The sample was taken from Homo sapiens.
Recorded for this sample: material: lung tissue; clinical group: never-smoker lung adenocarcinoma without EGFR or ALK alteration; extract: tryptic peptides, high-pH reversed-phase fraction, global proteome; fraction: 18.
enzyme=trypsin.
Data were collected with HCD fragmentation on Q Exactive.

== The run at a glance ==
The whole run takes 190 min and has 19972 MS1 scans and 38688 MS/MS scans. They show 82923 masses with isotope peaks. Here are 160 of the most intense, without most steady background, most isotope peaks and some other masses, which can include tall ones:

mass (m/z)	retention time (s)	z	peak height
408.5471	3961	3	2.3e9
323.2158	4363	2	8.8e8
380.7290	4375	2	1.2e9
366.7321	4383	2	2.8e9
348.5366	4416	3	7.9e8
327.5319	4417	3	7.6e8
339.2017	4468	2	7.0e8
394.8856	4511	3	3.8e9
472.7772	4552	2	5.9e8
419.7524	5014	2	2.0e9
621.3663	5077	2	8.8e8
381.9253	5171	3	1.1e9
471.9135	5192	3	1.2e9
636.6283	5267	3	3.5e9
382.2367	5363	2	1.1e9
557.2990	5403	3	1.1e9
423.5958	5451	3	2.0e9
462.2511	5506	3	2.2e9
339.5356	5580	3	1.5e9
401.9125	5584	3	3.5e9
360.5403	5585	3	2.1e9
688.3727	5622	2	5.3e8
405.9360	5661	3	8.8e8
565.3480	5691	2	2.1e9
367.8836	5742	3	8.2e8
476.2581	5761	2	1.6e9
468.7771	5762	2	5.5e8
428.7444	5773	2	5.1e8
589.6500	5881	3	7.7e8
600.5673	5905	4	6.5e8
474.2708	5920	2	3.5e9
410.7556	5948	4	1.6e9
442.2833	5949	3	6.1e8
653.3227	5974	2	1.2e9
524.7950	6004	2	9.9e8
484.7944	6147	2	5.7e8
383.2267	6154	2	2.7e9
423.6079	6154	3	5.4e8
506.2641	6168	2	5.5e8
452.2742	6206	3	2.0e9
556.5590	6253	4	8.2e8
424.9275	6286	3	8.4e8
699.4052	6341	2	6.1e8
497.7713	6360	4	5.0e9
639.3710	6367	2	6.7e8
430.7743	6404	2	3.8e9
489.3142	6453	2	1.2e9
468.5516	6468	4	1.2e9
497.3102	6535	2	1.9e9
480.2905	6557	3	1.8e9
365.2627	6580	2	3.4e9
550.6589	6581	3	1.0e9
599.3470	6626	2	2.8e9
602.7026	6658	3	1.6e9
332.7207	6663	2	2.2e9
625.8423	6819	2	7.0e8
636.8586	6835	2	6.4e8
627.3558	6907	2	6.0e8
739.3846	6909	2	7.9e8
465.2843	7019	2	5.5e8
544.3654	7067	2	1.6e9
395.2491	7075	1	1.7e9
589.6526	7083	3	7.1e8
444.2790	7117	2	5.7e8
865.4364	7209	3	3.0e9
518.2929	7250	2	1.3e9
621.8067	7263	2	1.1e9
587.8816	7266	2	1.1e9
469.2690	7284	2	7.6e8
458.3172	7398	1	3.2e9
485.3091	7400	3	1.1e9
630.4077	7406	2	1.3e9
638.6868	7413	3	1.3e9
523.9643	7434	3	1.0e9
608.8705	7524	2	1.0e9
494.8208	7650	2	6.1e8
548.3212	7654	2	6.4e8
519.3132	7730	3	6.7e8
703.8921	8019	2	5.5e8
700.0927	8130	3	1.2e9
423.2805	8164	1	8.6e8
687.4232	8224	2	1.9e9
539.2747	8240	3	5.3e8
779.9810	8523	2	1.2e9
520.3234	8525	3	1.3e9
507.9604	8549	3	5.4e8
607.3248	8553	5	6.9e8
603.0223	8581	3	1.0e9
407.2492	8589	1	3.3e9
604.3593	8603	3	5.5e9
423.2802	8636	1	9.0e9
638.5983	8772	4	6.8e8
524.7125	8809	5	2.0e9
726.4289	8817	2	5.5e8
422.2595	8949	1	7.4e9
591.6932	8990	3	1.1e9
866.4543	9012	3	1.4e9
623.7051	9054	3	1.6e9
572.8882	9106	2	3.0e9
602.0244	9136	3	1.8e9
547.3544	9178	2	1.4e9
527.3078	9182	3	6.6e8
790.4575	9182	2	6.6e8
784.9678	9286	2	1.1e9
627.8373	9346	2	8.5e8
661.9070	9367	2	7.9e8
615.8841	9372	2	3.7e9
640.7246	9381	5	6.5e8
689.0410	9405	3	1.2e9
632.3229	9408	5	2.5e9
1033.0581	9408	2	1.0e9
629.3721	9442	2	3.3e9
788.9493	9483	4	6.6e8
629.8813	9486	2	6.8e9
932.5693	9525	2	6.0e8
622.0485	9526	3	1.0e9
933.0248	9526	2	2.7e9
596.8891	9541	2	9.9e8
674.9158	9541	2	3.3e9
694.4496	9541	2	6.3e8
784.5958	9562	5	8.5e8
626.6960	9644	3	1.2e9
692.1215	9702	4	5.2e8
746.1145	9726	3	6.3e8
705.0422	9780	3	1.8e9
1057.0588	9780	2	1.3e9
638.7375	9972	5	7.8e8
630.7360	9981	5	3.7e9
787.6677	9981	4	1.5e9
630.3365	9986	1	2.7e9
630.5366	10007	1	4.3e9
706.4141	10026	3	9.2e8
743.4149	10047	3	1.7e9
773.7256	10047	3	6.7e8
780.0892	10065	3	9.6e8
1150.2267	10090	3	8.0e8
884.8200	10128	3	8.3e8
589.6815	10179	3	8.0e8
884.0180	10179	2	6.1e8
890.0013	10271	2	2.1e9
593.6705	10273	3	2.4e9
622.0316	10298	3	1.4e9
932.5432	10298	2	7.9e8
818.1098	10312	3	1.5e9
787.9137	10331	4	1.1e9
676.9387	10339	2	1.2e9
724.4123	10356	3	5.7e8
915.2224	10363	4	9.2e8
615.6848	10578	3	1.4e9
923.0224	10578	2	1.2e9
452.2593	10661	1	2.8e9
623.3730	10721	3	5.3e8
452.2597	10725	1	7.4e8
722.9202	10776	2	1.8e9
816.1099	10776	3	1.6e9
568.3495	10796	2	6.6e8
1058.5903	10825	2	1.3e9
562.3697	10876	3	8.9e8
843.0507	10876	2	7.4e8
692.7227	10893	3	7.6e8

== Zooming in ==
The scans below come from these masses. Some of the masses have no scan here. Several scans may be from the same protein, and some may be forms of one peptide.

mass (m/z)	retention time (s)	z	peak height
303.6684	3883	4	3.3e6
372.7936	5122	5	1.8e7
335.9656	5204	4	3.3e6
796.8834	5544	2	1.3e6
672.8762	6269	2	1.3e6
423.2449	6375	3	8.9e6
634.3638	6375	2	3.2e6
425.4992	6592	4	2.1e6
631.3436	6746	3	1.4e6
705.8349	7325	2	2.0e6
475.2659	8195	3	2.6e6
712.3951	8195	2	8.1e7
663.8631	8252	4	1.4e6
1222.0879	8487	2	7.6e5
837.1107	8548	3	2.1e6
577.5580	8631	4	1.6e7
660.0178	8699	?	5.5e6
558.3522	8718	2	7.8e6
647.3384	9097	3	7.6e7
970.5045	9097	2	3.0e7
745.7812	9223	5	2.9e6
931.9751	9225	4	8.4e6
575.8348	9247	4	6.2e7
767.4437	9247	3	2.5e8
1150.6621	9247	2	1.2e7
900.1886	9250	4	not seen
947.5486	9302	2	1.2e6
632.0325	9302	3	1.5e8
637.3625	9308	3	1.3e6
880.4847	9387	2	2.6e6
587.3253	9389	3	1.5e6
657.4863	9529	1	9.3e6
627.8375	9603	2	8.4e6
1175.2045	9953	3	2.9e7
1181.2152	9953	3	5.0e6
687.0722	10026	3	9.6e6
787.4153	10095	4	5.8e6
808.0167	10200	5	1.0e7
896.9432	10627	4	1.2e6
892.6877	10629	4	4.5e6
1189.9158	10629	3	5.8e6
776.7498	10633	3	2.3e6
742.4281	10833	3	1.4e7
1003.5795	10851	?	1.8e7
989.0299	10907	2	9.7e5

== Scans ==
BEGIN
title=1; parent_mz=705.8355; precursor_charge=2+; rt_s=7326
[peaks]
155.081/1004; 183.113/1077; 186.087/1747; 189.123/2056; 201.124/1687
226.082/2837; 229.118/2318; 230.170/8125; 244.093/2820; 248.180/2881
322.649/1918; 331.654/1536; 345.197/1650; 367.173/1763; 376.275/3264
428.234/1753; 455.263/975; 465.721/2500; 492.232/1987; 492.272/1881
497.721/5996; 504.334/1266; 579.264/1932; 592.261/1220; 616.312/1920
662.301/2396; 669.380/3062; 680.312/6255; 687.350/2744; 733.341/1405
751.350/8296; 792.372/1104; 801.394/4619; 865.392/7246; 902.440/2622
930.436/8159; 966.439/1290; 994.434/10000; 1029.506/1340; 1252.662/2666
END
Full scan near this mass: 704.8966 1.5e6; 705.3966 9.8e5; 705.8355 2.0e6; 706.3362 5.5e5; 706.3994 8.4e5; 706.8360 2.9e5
What it could be:
* [TMT6plex]-M[Oxidation]DSTANEVEAV, 0.98
Peak assignments:
ion	m/z
y2	189.12
b2	492.23
b3	579.26
b4	680.31
b5	751.35
b6	865.39
b7	994.43
b2-64	428.23
b4-64	616.31
b4-18	662.30
b5-64	687.35
b5-18	733.34
b6-64	801.39
b7-64	930.44
b8-64	1029.51
a7	966.44
tag ion	230.17

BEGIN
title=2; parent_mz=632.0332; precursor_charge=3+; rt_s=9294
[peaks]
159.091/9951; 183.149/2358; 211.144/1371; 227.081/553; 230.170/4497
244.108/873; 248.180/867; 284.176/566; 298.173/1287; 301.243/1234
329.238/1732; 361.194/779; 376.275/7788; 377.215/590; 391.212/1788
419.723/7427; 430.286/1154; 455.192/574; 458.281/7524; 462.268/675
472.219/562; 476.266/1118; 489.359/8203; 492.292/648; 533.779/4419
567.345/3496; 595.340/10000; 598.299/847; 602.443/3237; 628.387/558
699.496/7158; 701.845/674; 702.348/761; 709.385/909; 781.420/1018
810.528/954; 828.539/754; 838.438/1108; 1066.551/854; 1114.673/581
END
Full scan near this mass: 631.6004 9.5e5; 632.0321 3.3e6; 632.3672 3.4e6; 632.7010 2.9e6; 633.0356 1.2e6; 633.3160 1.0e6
What it could be:
* [TMT6plex]-VEHWGLDEPLLK[TMT6plex], 0.99
Peak assignments:
ion	m/z
y1	376.28
y2	489.36
y3	602.44
y4	699.50
y5	828.54
b1	329.24
b2	458.28
b3	595.34
b3^2	298.17
b4	781.42
b4^2	391.21
b5	838.44
b5^2	419.72
b6^2	476.27
b7	1066.55
b7^2	533.78
b8^2	598.30
y5-18	810.53
a1	301.24
a2	430.29
a3	567.35
int(PL-28)	183.15
int(PL)	211.14
int(WG)	244.11
int(WGLD)	472.22
imm W	159.09
tag ion	230.17

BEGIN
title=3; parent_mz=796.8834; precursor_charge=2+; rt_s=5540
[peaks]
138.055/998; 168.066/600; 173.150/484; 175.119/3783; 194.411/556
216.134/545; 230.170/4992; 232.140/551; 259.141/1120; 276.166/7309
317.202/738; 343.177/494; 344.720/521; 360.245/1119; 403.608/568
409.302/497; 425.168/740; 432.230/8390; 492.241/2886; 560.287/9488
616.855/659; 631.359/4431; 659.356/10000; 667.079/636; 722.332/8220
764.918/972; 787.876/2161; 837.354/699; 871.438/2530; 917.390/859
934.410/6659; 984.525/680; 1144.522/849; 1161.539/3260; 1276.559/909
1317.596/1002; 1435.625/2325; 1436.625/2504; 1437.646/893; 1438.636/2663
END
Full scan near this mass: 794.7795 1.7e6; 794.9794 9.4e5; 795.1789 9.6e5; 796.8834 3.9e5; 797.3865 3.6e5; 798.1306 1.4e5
What it could be:
* [TMT6plex]-SDQVPDTESETR, 0.99
Peak assignments:
ion	m/z
y1	175.12
y2	276.17
y4	492.24
y6	722.33
y7	837.35
y8	934.41
y10	1161.54
y11	1276.56
b1	317.20
b2	432.23
b3	560.29
b4	659.36
b6	871.44
b10	1317.60
y2-17	259.14
y8-17	917.39
a4	631.36
p-18^2	787.88
tag ion	230.17

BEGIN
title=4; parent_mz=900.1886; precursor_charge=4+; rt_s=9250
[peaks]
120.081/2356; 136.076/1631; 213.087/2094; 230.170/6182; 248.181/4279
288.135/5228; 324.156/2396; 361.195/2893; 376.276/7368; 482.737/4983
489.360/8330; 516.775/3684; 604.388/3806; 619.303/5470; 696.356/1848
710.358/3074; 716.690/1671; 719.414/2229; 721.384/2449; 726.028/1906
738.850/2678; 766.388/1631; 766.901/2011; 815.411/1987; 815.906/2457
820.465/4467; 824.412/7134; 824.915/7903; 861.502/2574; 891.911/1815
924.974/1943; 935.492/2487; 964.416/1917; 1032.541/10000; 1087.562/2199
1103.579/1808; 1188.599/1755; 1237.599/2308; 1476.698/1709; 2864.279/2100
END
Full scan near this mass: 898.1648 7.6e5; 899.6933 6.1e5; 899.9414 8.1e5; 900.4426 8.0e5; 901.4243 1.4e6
What it could be:
* [TMT6plex]-YRGDQDATM[Oxidation]SILDISM[Oxidation]MTGFAPDTDDLK[TMT6plex], 0.35
* [TMT6plex]-YRGDQDATM[Oxidation]SILDISMM[Oxidation]TGFAPDTDDLK[TMT6plex], 0.35
* [TMT6plex]-YRGDQDATMSILDISM[Oxidation]M[Oxidation]TGFAPDTDDLK[TMT6plex], 0.20
Localization is not certain.
Peak assignments (best match):
ion	m/z
y1	376.28
y2	489.36
y3	604.39
y4	719.41
y5	820.47
y6	935.49
y7	1032.54
y7^2	516.78
y8	1103.58
b4	721.38
b4^2	361.20
b6^2	482.74
int(PD)	213.09
imm F	120.08
imm Y	136.08
tag ion	230.17

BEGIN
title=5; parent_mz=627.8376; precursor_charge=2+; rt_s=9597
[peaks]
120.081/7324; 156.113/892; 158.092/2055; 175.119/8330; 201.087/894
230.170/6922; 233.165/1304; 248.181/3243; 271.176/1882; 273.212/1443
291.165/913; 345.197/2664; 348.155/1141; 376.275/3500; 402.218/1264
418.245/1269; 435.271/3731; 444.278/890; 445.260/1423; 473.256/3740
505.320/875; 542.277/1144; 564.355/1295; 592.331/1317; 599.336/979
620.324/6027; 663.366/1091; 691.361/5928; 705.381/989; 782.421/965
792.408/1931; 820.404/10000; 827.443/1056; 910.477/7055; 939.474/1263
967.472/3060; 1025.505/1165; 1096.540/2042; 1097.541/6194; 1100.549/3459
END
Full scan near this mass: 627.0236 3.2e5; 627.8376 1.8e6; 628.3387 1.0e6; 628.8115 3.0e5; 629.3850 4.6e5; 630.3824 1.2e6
What it could be:
* [TMT6plex]-DGAFAEFLR, 0.99
Peak assignments:
ion	m/z
y1	175.12
y3	435.27
y6	782.42
y8	910.48
b1	345.20
b2	402.22
b3	473.26
b4	620.32
b5	691.36
b6	820.40
b7	967.47
y1-17	158.09
y2-17	271.18
y3-17	418.25
a3	445.26
a4	592.33
a5	663.37
a6	792.41
a7	939.47
int(AE)	201.09
int(FAE)	348.16
imm F	120.08
tag ion	230.17

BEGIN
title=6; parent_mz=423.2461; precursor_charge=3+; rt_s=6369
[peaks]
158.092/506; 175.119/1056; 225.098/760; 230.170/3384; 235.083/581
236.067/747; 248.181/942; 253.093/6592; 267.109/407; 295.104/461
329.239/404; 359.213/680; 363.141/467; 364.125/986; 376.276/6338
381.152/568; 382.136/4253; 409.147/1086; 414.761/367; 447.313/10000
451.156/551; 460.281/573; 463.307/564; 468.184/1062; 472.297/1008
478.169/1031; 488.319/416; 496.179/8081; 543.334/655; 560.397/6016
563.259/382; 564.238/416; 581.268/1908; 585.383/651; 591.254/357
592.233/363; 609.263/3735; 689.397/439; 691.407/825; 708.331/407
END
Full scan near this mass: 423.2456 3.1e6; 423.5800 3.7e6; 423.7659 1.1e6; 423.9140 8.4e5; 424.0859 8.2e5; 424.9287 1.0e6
What it could be:
* DHENIVIAK[TMT6plex], 0.99
Peak assignments:
ion	m/z
y1	376.28
y2	447.31
y3	560.40
b2	253.09
b3	382.14
b4	496.18
b5	609.26
b6	708.33
b2-18	235.08
b3-18	364.13
b4-18	478.17
b5-18	591.25
b5-17	592.23
a2	225.10
a4	468.18
a5	581.27
int(HE)	267.11
int(HEN-18)	363.14
int(HEN)	381.15
tag ion	230.17

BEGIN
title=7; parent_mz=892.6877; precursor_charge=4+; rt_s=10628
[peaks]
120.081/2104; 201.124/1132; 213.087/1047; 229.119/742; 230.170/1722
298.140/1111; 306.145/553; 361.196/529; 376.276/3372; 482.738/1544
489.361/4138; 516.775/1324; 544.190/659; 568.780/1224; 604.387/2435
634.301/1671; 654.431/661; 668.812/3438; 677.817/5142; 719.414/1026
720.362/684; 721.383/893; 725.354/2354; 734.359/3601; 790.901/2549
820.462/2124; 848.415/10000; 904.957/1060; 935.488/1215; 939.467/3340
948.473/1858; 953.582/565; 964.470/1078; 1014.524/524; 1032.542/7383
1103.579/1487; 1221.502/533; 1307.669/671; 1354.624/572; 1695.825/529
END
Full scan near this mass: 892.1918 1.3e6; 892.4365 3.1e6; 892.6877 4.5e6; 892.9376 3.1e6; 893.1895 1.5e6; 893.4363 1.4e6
What it could be:
* [TMT6plex]-YRGDQDATMSILDISMMTGFAPDTDDLK[TMT6plex] with an M+2 precursor, 0.99
Peak assignments:
ion	m/z
y1	376.28
y2	489.36
y3	604.39
y4	719.41
y5	820.46
y6	935.49
y7	1032.54
y7^2	516.78
y8	1103.58
y10	1307.67
b4	721.38
b4^2	361.20
b6	964.47
b6^2	482.74
b8^2	568.78
b9^2	634.30
b10	1354.62
b10^2	677.82
b11^2	734.36
b12^2	790.90
b13	1695.83
b13^2	848.42
b14^2	904.96
b15^2	948.47
y7-18	1014.52
b10-18^2	668.81
b11-18^2	725.35
b15-18^2	939.47
int(SI)	201.12
int(PD)	213.09
int(LD)	229.12
int(TGF)	306.15
int(PDTDD)	544.19
imm F	120.08
tag ion	230.17

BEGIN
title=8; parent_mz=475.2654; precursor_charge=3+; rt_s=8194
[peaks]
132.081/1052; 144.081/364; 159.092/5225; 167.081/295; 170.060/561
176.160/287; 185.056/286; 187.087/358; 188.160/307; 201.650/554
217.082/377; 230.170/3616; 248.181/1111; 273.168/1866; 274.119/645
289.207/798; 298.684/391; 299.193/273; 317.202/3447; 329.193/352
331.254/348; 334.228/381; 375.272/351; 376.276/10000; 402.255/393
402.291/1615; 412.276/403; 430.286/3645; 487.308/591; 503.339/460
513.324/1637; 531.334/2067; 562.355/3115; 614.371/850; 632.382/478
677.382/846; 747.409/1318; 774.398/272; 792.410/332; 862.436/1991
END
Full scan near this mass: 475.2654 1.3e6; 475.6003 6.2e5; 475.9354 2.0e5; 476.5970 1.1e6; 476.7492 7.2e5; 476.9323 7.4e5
What it could be:
* [TMT6plex]-SITTDDWK[TMT6plex], 0.99
Peak assignments:
ion	m/z
y1	376.28
y2	562.36
y3	677.38
y4	792.41
b1	317.20
b2	430.29
b3	531.33
b4	632.38
b5	747.41
b6	862.44
y2-17^2	273.17
y4-18	774.40
b2-18	412.28
b3-18	513.32
b4-18	614.37
a1	289.21
a2	402.29
a3	503.34
int(TD)	217.08
imm W	159.09
tag ion	230.17

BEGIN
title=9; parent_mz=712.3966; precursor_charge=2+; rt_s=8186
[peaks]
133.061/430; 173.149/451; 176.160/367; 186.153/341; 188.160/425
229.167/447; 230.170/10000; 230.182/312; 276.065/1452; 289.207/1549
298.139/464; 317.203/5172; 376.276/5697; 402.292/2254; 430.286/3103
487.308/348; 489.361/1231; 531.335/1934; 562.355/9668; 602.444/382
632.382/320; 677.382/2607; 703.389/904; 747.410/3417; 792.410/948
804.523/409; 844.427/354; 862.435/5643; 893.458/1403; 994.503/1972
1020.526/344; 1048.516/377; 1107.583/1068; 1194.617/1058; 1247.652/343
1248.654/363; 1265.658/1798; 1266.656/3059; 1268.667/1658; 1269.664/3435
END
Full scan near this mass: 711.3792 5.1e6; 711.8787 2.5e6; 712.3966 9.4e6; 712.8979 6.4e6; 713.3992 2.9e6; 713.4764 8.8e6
The same neutral mass as scan 8, in a different charge state and at about the same time. Recurring here: scan 8's b3, b4, b5, b6, y1, y2, y3 and y4.
What it could be:
* [TMT6plex]-SITTDDWK[TMT6plex], 0.99
Peak assignments:
ion	m/z
y1	376.28
y2	562.36
y3	677.38
y4	792.41
y5	893.46
y6	994.50
y7	1107.58
b1	317.20
b2	430.29
b3	531.34
b4	632.38
b5	747.41
b6	862.44
b7	1048.52
b6-18	844.43
a1	289.21
a2	402.29
a7	1020.53
p-18^2	703.39
tag ion	230.17

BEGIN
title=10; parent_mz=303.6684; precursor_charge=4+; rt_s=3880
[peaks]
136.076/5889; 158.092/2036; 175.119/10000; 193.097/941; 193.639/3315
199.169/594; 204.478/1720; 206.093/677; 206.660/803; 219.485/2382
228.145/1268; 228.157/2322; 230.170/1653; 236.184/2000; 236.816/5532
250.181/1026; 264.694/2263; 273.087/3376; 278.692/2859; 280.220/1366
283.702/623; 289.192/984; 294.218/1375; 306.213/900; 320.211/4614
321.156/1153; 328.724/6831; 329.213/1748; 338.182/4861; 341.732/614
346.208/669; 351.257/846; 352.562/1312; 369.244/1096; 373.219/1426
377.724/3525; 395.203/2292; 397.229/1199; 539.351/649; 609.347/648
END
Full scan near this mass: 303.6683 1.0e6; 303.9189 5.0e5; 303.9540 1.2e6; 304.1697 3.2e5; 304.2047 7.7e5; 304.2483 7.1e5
What it could be:
* [TMT6plex]-RIQSC[Carbamidomethyl]YR, 0.40
* [TMT6plex]-RLQSC[Carbamidomethyl]YR, 0.25
Mass alone cannot separate the I and L versions.
Peak assignments (best match):
ion	m/z
y1	175.12
y2	338.18
b1^2	193.64
b2^2	250.18
y1-17	158.09
y2-17	321.16
imm Y	136.08
tag ion	230.17

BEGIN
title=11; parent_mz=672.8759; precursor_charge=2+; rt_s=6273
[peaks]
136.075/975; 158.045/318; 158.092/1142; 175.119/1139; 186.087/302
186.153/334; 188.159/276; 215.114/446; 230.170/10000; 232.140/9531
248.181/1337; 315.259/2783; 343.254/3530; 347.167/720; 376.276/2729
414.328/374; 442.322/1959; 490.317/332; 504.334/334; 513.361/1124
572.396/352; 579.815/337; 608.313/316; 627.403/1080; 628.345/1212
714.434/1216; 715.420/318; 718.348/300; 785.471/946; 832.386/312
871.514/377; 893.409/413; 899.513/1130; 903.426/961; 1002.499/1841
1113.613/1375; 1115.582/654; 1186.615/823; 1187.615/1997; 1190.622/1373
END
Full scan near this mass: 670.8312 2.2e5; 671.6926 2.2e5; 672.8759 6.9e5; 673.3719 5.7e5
What it could be:
* [TMT6plex]-IVANSANVN[Deamidated]GR, 0.99
Peak assignments:
ion	m/z
y1	175.12
y2	232.14
y3	347.17
y7	718.35
y8	832.39
y9	903.43
y10	1002.50
b1	343.25
b2	442.32
b3	513.36
b4	627.40
b5	714.43
b6	785.47
b7	899.51
b9	1113.61
y1-17	158.09
y2-17	215.11
a1	315.26
a2	414.33
a7	871.51
int(AN)	186.09
tag ion	230.17

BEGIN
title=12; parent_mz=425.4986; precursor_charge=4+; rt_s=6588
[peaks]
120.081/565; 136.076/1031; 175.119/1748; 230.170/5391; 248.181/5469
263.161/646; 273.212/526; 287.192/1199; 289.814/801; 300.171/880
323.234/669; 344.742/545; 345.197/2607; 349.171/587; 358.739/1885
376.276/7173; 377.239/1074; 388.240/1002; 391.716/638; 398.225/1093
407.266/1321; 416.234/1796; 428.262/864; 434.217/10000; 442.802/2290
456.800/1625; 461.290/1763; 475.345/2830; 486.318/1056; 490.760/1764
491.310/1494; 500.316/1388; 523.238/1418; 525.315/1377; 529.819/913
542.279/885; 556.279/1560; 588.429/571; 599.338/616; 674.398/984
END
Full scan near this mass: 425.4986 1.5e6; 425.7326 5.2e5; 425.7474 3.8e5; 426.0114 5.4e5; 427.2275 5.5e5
What it could be:
* [TMT6plex]-DHRNDIMLVK[TMT6plex], 0.99
Peak assignments:
ion	m/z
y1	376.28
y2	475.35
y3	588.43
b1	345.20
b5^2	434.22
b5^3	289.81
b6^2	490.76
b7^2	556.28
int(HRND)	523.24
tag ion	230.17

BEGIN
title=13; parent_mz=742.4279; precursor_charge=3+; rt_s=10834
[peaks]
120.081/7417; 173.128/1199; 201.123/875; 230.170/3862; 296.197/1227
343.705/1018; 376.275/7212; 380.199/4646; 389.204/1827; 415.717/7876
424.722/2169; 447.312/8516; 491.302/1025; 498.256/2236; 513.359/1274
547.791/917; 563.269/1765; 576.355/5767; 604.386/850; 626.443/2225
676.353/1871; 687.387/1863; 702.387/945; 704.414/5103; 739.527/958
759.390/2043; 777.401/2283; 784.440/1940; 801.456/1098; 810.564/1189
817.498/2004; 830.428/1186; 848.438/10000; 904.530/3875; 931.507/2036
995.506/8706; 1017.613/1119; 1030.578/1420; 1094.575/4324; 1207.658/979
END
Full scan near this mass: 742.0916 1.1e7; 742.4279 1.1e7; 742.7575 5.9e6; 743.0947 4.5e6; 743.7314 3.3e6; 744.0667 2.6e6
What it could be:
* [TMT6plex]-DM[Oxidation]ALTAFVLISLQEAK[TMT6plex] with an M+1 precursor, 0.99
Peak assignments:
ion	m/z
y1	376.28
y2	447.31
y3	576.36
y4	704.41
y5	817.50
y6	904.53
y7	1017.61
b3	563.27
b4	676.35
b5	777.40
b6	848.44
b7	995.51
b8	1094.58
b9	1207.66
y4-17	687.39
y4-18^2	343.71
b5-18	759.39
b6-64	784.44
b6-18	830.43
b7-64	931.51
b8-64	1030.58
int(IS-28)	173.13
int(IS)	201.12
imm F	120.08
tag ion	230.17

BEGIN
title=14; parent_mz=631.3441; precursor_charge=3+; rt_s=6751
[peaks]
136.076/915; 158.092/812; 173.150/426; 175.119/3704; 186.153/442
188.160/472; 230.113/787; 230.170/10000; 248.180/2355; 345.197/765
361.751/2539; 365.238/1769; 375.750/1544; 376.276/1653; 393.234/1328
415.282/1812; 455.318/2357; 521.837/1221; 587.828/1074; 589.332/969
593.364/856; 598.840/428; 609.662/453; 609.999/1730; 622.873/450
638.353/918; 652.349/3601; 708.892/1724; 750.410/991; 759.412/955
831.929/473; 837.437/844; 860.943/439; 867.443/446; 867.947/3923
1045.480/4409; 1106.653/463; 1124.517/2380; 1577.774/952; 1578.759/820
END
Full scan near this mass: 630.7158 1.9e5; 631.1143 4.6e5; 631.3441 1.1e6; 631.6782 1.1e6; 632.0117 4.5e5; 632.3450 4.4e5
What it could be:
* [TMT6plex]-YK[TMT6plex]PE[Dehydrated]SEELTAER, 0.35
* [TMT6plex]-YK[TMT6plex]PESE[Dehydrated]ELTAER, 0.25
* [TMT6plex]-YK[TMT6plex]PES[Dehydrated]EELTAER, 0.25
Localization is not certain.
Peak assignments (best match):
ion	m/z
y1	175.12
y5	589.33
y9	1045.48
b1	393.23
b2^2	375.75
b6^2	587.83
b7^2	652.35
b8^2	708.89
b9^2	759.41
y1-17	158.09
y4-17^2	230.11
y10-18	1124.52
a1	365.24
int(K[TMT6plex]P)	455.32
imm Y	136.08
tag ion	230.17

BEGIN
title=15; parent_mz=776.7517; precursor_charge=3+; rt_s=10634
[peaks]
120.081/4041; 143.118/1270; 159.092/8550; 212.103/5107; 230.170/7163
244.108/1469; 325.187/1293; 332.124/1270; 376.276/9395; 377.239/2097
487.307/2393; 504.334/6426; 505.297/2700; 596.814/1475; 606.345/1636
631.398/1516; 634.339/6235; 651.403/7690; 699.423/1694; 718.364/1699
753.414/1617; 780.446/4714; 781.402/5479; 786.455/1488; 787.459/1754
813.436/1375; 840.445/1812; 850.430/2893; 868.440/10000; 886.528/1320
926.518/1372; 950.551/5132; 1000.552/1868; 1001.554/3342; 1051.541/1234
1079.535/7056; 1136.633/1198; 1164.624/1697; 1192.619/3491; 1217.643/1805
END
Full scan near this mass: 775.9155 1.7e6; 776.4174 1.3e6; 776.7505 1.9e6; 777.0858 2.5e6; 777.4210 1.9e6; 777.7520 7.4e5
What it could be:
* [TMT6plex]-FQEFSPNLWGLEFQK[TMT6plex], 0.99
Peak assignments:
ion	m/z
y1	376.28
y2	504.33
y3	651.40
y4	780.45
y6	950.55
y7	1136.63
b1	377.24
b2	505.30
b3	634.34
b4	781.40
b5	868.44
b7	1079.54
b8	1192.62
y2-17	487.31
b5-18	850.43
a3	606.35
a4	753.41
a5	840.45
a7	1051.54
p^2	1164.62
int(PN)	212.10
int(WG)	244.11
int(PNL)	325.19
imm F	120.08
imm W	159.09
tag ion	230.17

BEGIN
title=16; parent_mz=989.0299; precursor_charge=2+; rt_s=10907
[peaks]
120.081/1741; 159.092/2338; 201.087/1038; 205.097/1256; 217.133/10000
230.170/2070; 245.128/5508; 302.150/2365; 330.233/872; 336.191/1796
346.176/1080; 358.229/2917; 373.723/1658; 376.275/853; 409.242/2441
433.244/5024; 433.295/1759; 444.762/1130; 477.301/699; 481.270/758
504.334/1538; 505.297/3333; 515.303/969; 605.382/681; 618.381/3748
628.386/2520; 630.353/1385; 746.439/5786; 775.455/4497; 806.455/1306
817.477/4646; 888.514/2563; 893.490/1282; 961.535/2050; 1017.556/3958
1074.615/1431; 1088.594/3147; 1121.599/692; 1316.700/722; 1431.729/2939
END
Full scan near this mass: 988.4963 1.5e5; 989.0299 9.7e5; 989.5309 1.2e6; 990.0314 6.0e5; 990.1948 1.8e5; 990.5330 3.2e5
What it could be:
* [TMT6plex]-QFLQAAEAIDDIPFGI, 0.99
Peak assignments:
ion	m/z
y3	336.19
y4	433.24
b1	358.23
b2	505.30
b3	618.38
b4	746.44
b5	817.48
b6	888.51
b7	1017.56
b8	1088.59
b10	1316.70
b11	1431.73
a1	330.23
a2	477.30
int(AE)	201.09
int(FG)	205.10
int(PF-28)	217.13
int(PF)	245.13
int(PFG)	302.15
imm F	120.08
tag ion	230.17

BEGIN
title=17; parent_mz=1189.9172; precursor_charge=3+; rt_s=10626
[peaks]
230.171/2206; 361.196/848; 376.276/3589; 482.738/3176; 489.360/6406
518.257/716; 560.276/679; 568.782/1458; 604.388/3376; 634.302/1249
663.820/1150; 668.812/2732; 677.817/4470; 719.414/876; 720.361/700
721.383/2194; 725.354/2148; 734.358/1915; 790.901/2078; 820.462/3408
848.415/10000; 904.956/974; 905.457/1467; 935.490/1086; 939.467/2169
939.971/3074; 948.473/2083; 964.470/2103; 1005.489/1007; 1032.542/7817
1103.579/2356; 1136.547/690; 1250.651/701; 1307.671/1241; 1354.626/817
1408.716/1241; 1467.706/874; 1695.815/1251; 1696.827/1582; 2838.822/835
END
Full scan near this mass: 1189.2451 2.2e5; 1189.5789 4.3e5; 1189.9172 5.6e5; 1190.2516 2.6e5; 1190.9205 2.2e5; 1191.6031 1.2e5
What it could be:
* [TMT6plex]-YRGDQDATMSILDISMMTGFAPDTDDLK[TMT6plex] with an M+2 precursor, 0.99
Peak assignments:
ion	m/z
y1	376.28
y2	489.36
y3	604.39
y4	719.41
y5	820.46
y6	935.49
y7	1032.54
y8	1103.58
y9	1250.65
y10	1307.67
y11	1408.72
b4	721.38
b4^2	361.20
b6	964.47
b6^2	482.74
b7^2	518.26
b8	1136.55
b8^2	568.78
b9^2	634.30
b10	1354.63
b10^2	677.82
b11	1467.71
b11^2	734.36
b12^2	790.90
b13	1695.82
b13^2	848.42
b14^2	904.96
b15^2	948.47
b10-18^2	668.81
b11-18^2	725.35
b15-18^2	939.47
b16-17^2	1005.49
tag ion	230.17
b14^2 M+1	905.46
b15-18^2 M+1	939.97
b13 M+1	1696.83

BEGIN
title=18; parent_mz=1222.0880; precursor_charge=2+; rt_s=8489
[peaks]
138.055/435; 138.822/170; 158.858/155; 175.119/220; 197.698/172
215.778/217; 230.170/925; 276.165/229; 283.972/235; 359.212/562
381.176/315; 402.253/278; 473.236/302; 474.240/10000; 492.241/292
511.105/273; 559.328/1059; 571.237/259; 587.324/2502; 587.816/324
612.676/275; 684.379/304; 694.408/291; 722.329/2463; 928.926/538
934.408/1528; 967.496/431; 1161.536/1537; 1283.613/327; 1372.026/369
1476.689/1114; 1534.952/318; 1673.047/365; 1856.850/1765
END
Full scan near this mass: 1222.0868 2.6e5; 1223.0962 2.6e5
Against scan 3, this peptide measures about 850.41 Da heavier. Recurring here: that scan's y1, y2, y4, y6, y8 and y10.
What it could be:
* [TMT6plex]-EDIPPADLSDQVPDTESETR, 0.99
Peak assignments:
ion	m/z
y1	175.12
y2	276.17
y4	492.24
y6	722.33
y8	934.41
y10	1161.54
y13	1476.69
y17	1856.85
y17^2	928.93
b1	359.21
b2	474.24
b3	587.32
b4	684.38
b7	967.50
a3	559.33
int(PPAD)	381.18
tag ion	230.17

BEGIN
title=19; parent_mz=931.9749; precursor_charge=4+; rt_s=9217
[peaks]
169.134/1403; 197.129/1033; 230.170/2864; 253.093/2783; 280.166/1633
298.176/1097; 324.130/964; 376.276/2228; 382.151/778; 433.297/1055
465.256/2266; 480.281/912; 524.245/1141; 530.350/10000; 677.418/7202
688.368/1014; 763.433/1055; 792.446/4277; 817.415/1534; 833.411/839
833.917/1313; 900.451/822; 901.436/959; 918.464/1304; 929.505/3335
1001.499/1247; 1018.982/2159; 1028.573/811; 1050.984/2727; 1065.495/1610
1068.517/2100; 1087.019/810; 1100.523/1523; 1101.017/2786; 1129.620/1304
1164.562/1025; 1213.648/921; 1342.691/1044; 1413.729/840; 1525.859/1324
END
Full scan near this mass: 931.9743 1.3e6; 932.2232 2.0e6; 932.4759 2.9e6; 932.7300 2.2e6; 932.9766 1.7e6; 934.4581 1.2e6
What it could be:
* [TMT6plex]-LESEETM[Oxidation]VLEAHDAQGDVPVTVTVHDFPGK[TMT6plex], 0.99
Peak assignments:
ion	m/z
y1	376.28
y2	433.30
y3	530.35
y4	677.42
y5	792.45
y6	929.51
y6^2	465.26
y7	1028.57
y8	1129.62
y12	1525.86
y12^2	763.43
b4	688.37
b5	817.42
b6	918.46
b7	1065.50
b8	1164.56
b17^2	1050.98
b18^2	1100.52
b6-18	900.45
b7-64	1001.50
b9-64	1213.65
b10-64	1342.69
b11-64	1413.73
int(VP-28)	169.13
int(VP)	197.13
int(HD)	253.09
int(PVT-18)	280.17
int(PVT)	298.18
int(AHD)	324.13
tag ion	230.17
b18^2 M+1	1101.02

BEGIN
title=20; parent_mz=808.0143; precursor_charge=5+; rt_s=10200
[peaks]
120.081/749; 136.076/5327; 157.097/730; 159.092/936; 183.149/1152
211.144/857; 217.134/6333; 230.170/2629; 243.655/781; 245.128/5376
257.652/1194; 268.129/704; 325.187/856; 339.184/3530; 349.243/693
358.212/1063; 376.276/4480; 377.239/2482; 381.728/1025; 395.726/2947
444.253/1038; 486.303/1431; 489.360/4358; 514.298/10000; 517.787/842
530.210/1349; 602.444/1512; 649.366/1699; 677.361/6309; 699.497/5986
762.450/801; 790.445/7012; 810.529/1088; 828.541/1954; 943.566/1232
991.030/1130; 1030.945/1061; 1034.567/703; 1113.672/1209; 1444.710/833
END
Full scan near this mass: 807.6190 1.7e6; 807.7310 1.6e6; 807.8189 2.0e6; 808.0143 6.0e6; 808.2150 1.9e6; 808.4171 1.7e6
What it could be:
* [TMT6plex]-FHYLPFLPSTEDVYDC[Carbamidomethyl]RVEHWGLDEPLLK[TMT6plex] with an M+2 precursor, 0.99
Peak assignments:
ion	m/z
y1	376.28
y2	489.36
y3	602.44
y4	699.50
y5	828.54
y6	943.57
y8	1113.67
y14^2	991.03
b1	377.24
b2	514.30
b2^2	257.65
b3	677.36
b3^2	339.18
b4	790.45
b4^2	395.73
b5^2	444.25
b6	1034.57
b6^2	517.79
y5-18	810.53
a1	349.24
a2	486.30
a3	649.37
a4	762.45
int(LP-28)	183.15
int(LP)	211.14
int(PF-28)	217.13
int(PF)	245.13
int(LPF)	358.21
int(PSTED)	530.21
imm F	120.08
imm Y	136.08
imm W	159.09
tag ion	230.17

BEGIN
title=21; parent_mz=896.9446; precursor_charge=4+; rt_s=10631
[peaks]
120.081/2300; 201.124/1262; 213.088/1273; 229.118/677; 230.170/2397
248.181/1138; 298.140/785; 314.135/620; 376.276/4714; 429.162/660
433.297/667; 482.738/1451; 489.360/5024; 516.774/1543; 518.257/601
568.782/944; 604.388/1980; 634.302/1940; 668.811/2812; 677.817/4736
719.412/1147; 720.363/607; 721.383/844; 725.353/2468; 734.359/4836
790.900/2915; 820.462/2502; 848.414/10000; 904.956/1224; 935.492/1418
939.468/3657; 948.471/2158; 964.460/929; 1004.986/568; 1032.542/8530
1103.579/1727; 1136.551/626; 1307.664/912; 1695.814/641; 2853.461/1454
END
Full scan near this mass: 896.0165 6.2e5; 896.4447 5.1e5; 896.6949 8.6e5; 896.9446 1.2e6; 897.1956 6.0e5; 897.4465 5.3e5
What it could be:
* [TMT6plex]-YRGDQDATMSILDISM[Oxidation]MTGFAPDTDDLK[TMT6plex] with an M+3 precursor, 0.45
* [TMT6plex]-YRGDQDATMSILDISMM[Oxidation]TGFAPDTDDLK[TMT6plex] with an M+3 precursor, 0.45
Localization is not certain.
Peak assignments (best match):
ion	m/z
y1	376.28
y2	489.36
y3	604.39
y4	719.41
y5	820.46
y6	935.49
y7	1032.54
y7^2	516.77
y8	1103.58
y10	1307.66
b4	721.38
b6	964.46
b6^2	482.74
b7^2	518.26
b8	1136.55
b8^2	568.78
b9^2	634.30
b10^2	677.82
b11^2	734.36
b12^2	790.90
b13	1695.81
b13^2	848.41
b14^2	904.96
b15^2	948.47
b10-18^2	668.81
b11-18^2	725.35
b15-18^2	939.47
int(SI)	201.12
int(PD)	213.09
int(LD)	229.12
int(PDT)	314.14
int(PDTD)	429.16
imm F	120.08
tag ion	230.17

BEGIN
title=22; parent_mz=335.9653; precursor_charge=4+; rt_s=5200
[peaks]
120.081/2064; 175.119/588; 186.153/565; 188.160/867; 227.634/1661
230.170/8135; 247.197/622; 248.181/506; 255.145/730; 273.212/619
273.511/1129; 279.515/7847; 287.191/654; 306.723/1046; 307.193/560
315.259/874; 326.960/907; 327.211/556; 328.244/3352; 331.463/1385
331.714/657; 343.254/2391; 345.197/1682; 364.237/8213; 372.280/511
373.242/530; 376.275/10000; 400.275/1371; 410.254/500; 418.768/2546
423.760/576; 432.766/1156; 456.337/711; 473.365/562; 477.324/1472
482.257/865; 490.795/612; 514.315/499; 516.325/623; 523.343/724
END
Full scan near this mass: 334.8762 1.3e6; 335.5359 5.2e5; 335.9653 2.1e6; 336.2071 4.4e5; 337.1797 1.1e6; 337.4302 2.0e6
What it could be:
* [TMT6plex]-LLRDHTK[TMT6plex], 0.95
Peak assignments:
ion	m/z
y1	376.28
y2	477.32
b1	343.25
b2	456.34
b3^2	306.72
b4^2	364.24
b5^2	432.77
y6-18^2	490.80
b5-18^2	423.76
a1	315.26
p-18^4	331.46
tag ion	230.17
p-18^4 M+1	331.71

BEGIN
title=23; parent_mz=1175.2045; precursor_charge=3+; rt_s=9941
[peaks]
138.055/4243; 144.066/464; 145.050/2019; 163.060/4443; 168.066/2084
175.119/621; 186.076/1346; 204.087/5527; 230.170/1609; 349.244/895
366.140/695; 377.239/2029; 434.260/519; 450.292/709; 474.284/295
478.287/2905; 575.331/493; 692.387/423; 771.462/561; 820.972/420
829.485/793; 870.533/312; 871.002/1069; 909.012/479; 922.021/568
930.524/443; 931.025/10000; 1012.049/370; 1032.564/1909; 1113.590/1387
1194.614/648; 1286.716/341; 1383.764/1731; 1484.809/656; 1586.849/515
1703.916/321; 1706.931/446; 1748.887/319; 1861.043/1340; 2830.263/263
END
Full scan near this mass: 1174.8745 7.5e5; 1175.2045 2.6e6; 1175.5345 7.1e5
What it could be:
* [TMT6plex]-FTPPVVN[Glycan:HexNAc2Hex9]VTWLR with an M+1 precursor, 0.90
Peak assignments:
ion	m/z
y1	175.12
y3	474.28
b1	377.24
b2	478.29
b5	771.46
b6	870.53
a1	349.24
a2	450.29
oxonium HexNAc fragment	138.06
oxonium HexNAc fragment	144.07
oxonium HexNAc-2H2O	168.07
oxonium HexNAc-H2O	186.08
oxonium HexNAc	204.09
oxonium HexHexNAc	366.14
Y0^2	829.49
Y1^2	931.03
Y2^2	1032.56
Y3^2	1113.59
Y4^2	1194.61
Y1	1861.04
tag ion	230.17

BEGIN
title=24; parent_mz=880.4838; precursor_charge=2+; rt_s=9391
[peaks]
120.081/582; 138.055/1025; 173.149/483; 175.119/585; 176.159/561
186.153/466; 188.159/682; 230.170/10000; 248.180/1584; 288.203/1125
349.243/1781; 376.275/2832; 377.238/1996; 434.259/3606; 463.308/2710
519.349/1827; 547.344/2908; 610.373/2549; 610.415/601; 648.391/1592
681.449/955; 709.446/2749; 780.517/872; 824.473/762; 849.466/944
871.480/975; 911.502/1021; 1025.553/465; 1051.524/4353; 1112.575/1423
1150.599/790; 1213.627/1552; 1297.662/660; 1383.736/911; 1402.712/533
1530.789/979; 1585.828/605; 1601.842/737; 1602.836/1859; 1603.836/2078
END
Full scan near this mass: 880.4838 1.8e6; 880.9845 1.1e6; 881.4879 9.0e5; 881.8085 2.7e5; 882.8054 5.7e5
What it could be:
* [TMT6plex]-FGITSNSDVFSK[TMT6plex], 0.99
Peak assignments:
ion	m/z
y1	376.28
y2	463.31
y3	610.37
y4	709.45
y5	824.47
y6	911.50
y7	1025.55
y8	1112.58
y9	1213.63
y11	1383.74
b1	377.24
b2	434.26
b3	547.34
b4	648.39
b6	849.47
b8	1051.52
b9	1150.60
b10	1297.66
a1	349.24
a3	519.35
p-18^2	871.48
imm F	120.08
tag ion	230.17

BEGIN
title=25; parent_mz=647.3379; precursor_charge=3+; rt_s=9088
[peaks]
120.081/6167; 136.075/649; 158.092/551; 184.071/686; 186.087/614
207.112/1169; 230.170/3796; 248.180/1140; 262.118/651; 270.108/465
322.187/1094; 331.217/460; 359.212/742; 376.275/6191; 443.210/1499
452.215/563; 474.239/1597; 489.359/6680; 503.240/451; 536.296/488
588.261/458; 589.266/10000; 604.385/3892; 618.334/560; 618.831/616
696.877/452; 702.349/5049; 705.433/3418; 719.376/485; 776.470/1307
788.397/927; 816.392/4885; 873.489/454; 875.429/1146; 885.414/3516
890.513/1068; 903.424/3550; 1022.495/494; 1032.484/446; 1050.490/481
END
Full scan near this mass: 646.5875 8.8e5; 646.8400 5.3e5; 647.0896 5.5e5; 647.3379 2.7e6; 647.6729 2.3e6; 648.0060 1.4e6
What it could be:
* [TMT6plex]-EDDLNSFNATDLK[TMT6plex], 0.99
Peak assignments:
ion	m/z
y1	376.28
y2	489.36
y3	604.39
y4	705.43
y5	776.47
y6	890.51
b1	359.21
b2	474.24
b3	589.27
b4	702.35
b5	816.39
b6	903.42
b7	1050.49
y6-17	873.49
b6-18	885.41
b7-18	1032.48
a1	331.22
a5	788.40
a6	875.43
a7	1022.50
int(NA-28)	158.09
int(NA)	186.09
int(FN)	262.12
imm F	120.08
tag ion	230.17

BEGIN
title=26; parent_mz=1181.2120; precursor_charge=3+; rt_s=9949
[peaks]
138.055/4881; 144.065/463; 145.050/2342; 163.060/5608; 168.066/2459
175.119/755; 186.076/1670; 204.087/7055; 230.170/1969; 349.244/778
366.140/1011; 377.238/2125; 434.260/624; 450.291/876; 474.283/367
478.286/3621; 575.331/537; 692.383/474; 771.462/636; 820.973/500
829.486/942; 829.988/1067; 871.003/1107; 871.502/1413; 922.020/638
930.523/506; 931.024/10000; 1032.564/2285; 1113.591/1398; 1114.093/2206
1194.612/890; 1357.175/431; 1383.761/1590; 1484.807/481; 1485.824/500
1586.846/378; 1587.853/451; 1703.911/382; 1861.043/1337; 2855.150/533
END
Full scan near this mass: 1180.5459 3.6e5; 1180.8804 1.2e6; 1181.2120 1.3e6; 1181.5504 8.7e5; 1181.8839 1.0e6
What it could be:
* [TMT6plex]-FTPPVVNVTWLR with an N-glycan of about 1882 Da, composition not settled, taking the precursor as the M+2 isotope peak, 0.90
Peak assignments:
ion	m/z
y1	175.12
y3	474.28
b1	377.24
b2	478.29
b5	771.46
a1	349.24
a2	450.29
oxonium HexNAc fragment	138.06
oxonium HexNAc fragment	144.07
oxonium HexNAc-2H2O	168.07
oxonium HexNAc-H2O	186.08
oxonium HexNAc	204.09
oxonium HexHexNAc	366.14
Y0^2	829.49
Y1^2	931.02
Y2^2	1032.56
Y3^2	1113.59
Y4^2	1194.61
Y1	1861.04
tag ion	230.17
Y0^2 M+1	829.99
Y3^2 M+1	1114.09

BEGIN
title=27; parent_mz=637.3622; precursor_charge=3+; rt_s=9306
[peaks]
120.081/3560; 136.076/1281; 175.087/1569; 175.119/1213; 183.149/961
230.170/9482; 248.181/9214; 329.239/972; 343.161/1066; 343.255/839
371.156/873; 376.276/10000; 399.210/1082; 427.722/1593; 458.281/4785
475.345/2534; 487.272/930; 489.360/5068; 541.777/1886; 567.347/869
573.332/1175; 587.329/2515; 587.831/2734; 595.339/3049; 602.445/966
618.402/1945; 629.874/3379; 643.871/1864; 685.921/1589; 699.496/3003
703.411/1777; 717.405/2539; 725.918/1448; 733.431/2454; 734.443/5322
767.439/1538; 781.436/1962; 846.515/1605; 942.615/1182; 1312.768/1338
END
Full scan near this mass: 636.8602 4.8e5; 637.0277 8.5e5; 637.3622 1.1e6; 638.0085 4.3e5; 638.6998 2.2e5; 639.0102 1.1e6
Relative to scan 2, this peptide measures about 15.99 Da heavier. Recurring here: scan 2's b1, b2, b3, y1, y2, y3 and y4. Moved by the same mass, divided by the ion's charge: that scan's b4^2 to 399.21, b5^2 to 427.72, b7^2 to 541.78.
What it could be:
* [TMT6plex]-VEHW[Oxidation]GLDEPLLK[TMT6plex], 0.90
Peak assignments:
ion	m/z
y1	376.28
y2	489.36
y3	602.45
y4	699.50
b1	329.24
b2	458.28
b3	595.34
b4^2	399.21
b5^2	427.72
b7^2	541.78
a3	567.35
tag ion	230.17

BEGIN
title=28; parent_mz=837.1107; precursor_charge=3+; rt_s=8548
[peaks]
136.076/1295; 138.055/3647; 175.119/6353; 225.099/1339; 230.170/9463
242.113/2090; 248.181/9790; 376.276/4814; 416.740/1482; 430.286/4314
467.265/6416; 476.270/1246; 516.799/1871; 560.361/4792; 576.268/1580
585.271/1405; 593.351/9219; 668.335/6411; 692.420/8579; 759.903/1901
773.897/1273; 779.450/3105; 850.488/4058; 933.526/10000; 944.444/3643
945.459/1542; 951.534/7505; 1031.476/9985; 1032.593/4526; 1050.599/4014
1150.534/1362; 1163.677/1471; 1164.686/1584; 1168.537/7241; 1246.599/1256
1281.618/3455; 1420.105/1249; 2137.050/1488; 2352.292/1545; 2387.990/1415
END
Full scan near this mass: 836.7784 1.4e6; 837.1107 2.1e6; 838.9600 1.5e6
What it could be:
* [TMT6plex]-SLYVSATVILHSGSDM[Oxidation]VQAER with an M+1 precursor, 0.90
Peak assignments:
ion	m/z
y1	175.12
b2	430.29
b3	593.35
b4	692.42
b5	779.45
b6	850.49
b7	951.53
b8	1050.60
y9-64	944.44
y10-64	1031.48
y11-64	1168.54
y12-64	1281.62
b7-18	933.53
b8-18	1032.59
int(HS)	225.10
imm Y	136.08
tag ion	230.17

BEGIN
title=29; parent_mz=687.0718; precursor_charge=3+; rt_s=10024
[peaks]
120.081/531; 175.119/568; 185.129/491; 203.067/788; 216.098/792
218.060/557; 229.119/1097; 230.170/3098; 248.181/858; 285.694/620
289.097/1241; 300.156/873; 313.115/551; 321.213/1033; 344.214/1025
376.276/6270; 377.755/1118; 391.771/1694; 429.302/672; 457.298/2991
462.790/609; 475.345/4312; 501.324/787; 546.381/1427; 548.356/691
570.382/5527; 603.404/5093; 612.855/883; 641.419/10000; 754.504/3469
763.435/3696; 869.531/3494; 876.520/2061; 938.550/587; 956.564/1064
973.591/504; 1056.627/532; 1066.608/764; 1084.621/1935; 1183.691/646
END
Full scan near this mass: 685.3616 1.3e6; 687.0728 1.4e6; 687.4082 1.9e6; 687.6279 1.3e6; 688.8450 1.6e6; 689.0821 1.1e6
What it could be:
* [TMT6plex]-NLIAIDSQVLC[Carbamidomethyl]GAVK[TMT6plex], 0.99
Peak assignments:
ion	m/z
y1	376.28
y2	475.35
y3	546.38
y4	603.40
y5	763.44
y6	876.52
b1	344.21
b2	457.30
b3	570.38
b4	641.42
b5	754.50
b6	869.53
b7	956.56
b8	1084.62
b9	1183.69
b7-18	938.55
b8-18	1066.61
a2	429.30
a8	1056.63
int(IA)	185.13
int(DS)	203.07
int(SQ)	216.10
int(C[Carbamidomethyl]G)	218.06
int(ID)	229.12
int(C[Carbamidomethyl]GA)	289.10
int(AID)	300.16
tag ion	230.17

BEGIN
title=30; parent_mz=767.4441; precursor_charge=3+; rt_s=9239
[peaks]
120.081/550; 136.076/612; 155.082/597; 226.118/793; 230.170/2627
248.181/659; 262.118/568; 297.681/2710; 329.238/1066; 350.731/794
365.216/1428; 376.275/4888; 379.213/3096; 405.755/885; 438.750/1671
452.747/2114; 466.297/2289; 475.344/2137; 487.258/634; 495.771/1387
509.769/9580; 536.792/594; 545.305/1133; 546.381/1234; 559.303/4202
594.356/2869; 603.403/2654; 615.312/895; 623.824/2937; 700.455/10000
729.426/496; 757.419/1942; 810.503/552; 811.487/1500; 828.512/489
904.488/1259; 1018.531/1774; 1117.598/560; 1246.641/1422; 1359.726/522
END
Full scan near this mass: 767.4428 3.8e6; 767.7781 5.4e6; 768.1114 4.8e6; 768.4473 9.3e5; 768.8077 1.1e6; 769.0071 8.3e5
What it could be:
* [TMT6plex]-VHQYFNVELIQPGAVK[TMT6plex], 0.99
Peak assignments:
ion	m/z
y1	376.28
y2	475.34
y3	546.38
y4	603.40
y5	700.46
y5^2	350.73
y6	828.51
b1	329.24
b2	466.30
b3	594.36
b3^2	297.68
b4	757.42
b4^2	379.21
b5	904.49
b5^2	452.75
b6	1018.53
b6^2	509.77
b7	1117.60
b7^2	559.30
b8	1246.64
b8^2	623.82
b9	1359.73
y6-17	811.49
b8-17^2	615.31
a4	729.43
int(PG)	155.08
int(QP)	226.12
int(FN)	262.12
imm F	120.08
imm Y	136.08
tag ion	230.17

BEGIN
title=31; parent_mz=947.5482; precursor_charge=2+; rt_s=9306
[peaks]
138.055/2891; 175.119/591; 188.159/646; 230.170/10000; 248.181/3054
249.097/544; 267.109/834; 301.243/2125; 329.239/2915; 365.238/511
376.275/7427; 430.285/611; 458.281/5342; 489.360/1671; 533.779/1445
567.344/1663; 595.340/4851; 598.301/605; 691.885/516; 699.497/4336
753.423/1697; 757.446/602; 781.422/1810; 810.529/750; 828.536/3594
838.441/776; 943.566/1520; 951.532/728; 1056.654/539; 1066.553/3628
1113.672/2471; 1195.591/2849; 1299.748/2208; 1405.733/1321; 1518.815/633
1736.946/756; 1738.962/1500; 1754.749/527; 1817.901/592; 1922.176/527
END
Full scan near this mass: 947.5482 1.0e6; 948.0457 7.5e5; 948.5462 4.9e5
Same neutral mass as scan 2, in a different charge state and at about the same time. Recurring here: that scan's b5, b7, b7^2, b8^2, y1, y2, y4 and y5.
What it could be:
* [TMT6plex]-VEHWGLDEPLLK[TMT6plex], 0.99
Peak assignments:
ion	m/z
y1	376.28
y2	489.36
y4	699.50
y5	828.54
y6	943.57
y7	1056.65
y8	1113.67
y9	1299.75
b1	329.24
b2	458.28
b3	595.34
b4	781.42
b5	838.44
b6	951.53
b7	1066.55
b7^2	533.78
b8	1195.59
b8^2	598.30
b10	1405.73
b11	1518.82
y5-18	810.53
a1	301.24
a2	430.29
a3	567.34
a4	753.42
int(EH-18)	249.10
int(EH)	267.11
tag ion	230.17

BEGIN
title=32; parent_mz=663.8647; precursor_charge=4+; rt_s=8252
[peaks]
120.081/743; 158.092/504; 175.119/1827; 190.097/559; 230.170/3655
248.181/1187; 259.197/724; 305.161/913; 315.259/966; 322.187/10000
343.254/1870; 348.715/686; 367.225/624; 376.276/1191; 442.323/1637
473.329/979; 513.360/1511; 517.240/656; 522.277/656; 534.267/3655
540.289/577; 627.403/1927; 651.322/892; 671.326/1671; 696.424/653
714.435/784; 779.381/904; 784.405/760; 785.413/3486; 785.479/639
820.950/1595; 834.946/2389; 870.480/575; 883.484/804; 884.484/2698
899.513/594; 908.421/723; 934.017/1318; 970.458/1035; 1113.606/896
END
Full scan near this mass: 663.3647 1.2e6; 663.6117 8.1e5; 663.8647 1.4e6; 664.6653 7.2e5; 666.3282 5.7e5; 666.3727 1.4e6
What it could be:
* [TMT6plex]-IVANSANVN[Deamidated]GRENVVVIHPDFR with an M+2 precursor, 0.80
* [TMT6plex]-IVANSANVNGREN[Deamidated]VVVIHPDFR with an M+2 precursor, 0.05
Peak assignments (best match):
ion	m/z
y1	175.12
y2	322.19
y4	534.27
y5	671.33
y6	784.41
y7	883.48
b1	343.25
b2	442.32
b3	513.36
b4	627.40
b5	714.44
b6	785.48
b7	899.51
b9	1113.61
b13^2	785.41
b14^2	834.95
b15^2	884.48
b16^2	934.02
y1-17	158.09
y2-17	305.16
y4-17	517.24
b5-18	696.42
a1	315.26
imm F	120.08
tag ion	230.17

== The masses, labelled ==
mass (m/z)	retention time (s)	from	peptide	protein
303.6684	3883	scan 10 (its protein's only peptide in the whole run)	[TMT6plex]-RIQSC[Carbamidomethyl]YR (only a guess)	PLXNA1 (or a close relative), if the peptide is right (rests on one peptide)
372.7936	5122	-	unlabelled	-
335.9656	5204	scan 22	[TMT6plex]-LLRDHTK[TMT6plex]	VWA8
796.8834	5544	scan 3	[TMT6plex]-SDQVPDTESETR	C3
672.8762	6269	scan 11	[TMT6plex]-IVANSANVN[Deamidated]GR	VWA8
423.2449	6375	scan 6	DHENIVIAK[TMT6plex]	P4HB
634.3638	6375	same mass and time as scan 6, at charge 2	DHENIVIAK[TMT6plex]	P4HB
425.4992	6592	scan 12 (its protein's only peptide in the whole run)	[TMT6plex]-DHRNDIMLVK[TMT6plex]	KLK11 (rests on one peptide)
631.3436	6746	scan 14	[TMT6plex]-YK[TMT6plex]PE[Dehydrated]SEELTAER (site uncertain)	P4HB
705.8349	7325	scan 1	[TMT6plex]-M[Oxidation]DSTANEVEAV	P4HB
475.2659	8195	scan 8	[TMT6plex]-SITTDDWK[TMT6plex]	LTA4H
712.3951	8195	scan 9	[TMT6plex]-SITTDDWK[TMT6plex]	LTA4H
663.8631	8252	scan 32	[TMT6plex]-IVANSANVN[Deamidated]GRENVVVIHPDFR with an M+2 precursor (uncertain)	VWA8
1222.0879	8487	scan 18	[TMT6plex]-EDIPPADLSDQVPDTESETR	C3
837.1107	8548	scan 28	[TMT6plex]-SLYVSATVILHSGSDM[Oxidation]VQAER with an M+1 precursor	C3
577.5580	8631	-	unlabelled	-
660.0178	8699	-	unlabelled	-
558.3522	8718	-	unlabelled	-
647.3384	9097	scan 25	[TMT6plex]-EDDLNSFNATDLK[TMT6plex]	LTA4H
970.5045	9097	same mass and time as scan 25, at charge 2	[TMT6plex]-EDDLNSFNATDLK[TMT6plex]	LTA4H
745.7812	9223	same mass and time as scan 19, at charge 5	[TMT6plex]-LESEETM[Oxidation]VLEAHDAQGDVPVTVTVHDFPGK[TMT6plex]	C3
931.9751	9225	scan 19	[TMT6plex]-LESEETM[Oxidation]VLEAHDAQGDVPVTVTVHDFPGK[TMT6plex]	C3
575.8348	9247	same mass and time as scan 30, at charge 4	[TMT6plex]-VHQYFNVELIQPGAVK[TMT6plex]	C3
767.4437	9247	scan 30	[TMT6plex]-VHQYFNVELIQPGAVK[TMT6plex]	C3
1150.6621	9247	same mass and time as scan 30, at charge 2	[TMT6plex]-VHQYFNVELIQPGAVK[TMT6plex]	C3
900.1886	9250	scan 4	[TMT6plex]-YRGDQDATM[Oxidation]SILDISM[Oxidation]MTGFAPDTDDLK[TMT6plex] (site uncertain)	C3
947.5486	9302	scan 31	[TMT6plex]-VEHWGLDEPLLK[TMT6plex]	HLA-DRA (or a close relative)
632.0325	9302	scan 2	[TMT6plex]-VEHWGLDEPLLK[TMT6plex]	HLA-DRA (or a close relative)
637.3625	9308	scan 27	[TMT6plex]-VEHW[Oxidation]GLDEPLLK[TMT6plex]	HLA-DRA (or a close relative)
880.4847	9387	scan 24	[TMT6plex]-FGITSNSDVFSK[TMT6plex]	P4HB
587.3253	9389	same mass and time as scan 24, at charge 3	[TMT6plex]-FGITSNSDVFSK[TMT6plex]	P4HB
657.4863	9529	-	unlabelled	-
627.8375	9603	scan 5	[TMT6plex]-DGAFAEFLR	ABCC1
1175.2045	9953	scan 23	[TMT6plex]-FTPPVVN[Glycan:HexNAc2Hex9]VTWLR with an M+1 precursor	HLA-DRA
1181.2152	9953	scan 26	[TMT6plex]-FTPPVVNVTWLR carrying about 1882 Da of N-glycan of unsettled composition, taking the precursor as the M+2 isotope peak	HLA-DRA
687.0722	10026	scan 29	[TMT6plex]-NLIAIDSQVLC[Carbamidomethyl]GAVK[TMT6plex]	C3
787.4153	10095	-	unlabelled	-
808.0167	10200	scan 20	[TMT6plex]-FHYLPFLPSTEDVYDC[Carbamidomethyl]RVEHWGLDEPLLK[TMT6plex] with an M+2 precursor	HLA-DRA
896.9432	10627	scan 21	[TMT6plex]-YRGDQDATMSILDISM[Oxidation]MTGFAPDTDDLK[TMT6plex] with an M+3 precursor (site uncertain)	C3
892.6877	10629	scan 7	[TMT6plex]-YRGDQDATMSILDISMMTGFAPDTDDLK[TMT6plex] with an M+2 precursor	C3
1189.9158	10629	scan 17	[TMT6plex]-YRGDQDATMSILDISMMTGFAPDTDDLK[TMT6plex] with an M+2 precursor	C3
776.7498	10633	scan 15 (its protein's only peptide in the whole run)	[TMT6plex]-FQEFSPNLWGLEFQK[TMT6plex]	EFNB2 (rests on one peptide)
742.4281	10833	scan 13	[TMT6plex]-DM[Oxidation]ALTAFVLISLQEAK[TMT6plex] with an M+1 precursor	C3
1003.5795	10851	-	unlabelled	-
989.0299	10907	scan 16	[TMT6plex]-QFLQAAEAIDDIPFGI	P4HB

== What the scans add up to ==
- Scans 1, 6, 14, 16 and 24: 5 peptides of Protein disulfide-isomerase (P4HB, P07237). These scans cover residues 171-195, 327-338 and 416-435 of its 508 residues.
- Scans 2, 20, 23, 26, 27 and 31: 3 peptides of HLA class II histocompatibility antigen, DR alpha chain (HLA-DRA, P01903). These scans cover residues 137-148 and 173-201 of its 254 residues. 1 of the peptides could also come from a close relative.
- Scans 3, 4, 7, 13, 17, 18, 19, 21, 28, 29 and 30: 8 peptides of Complement C3 (C3, P01024). These scans cover residues 36-65, 323-343, 960-979, 1091-1105, 1140-1155, 1392-1419 and 1463-1478 of its 1663 residues.
- Scans 8, 9 and 25: 2 peptides of Leukotriene A-4 hydrolase (LTA4H, P09960). These scans cover residues 419-426 and 481-493 of its 611 residues.
- Scans 11, 22 and 32: 3 peptides of von Willebrand factor A domain-containing protein 8 (VWA8, A3KMH1). These scans cover residues 215-221 and 877-898 of its 1905 residues.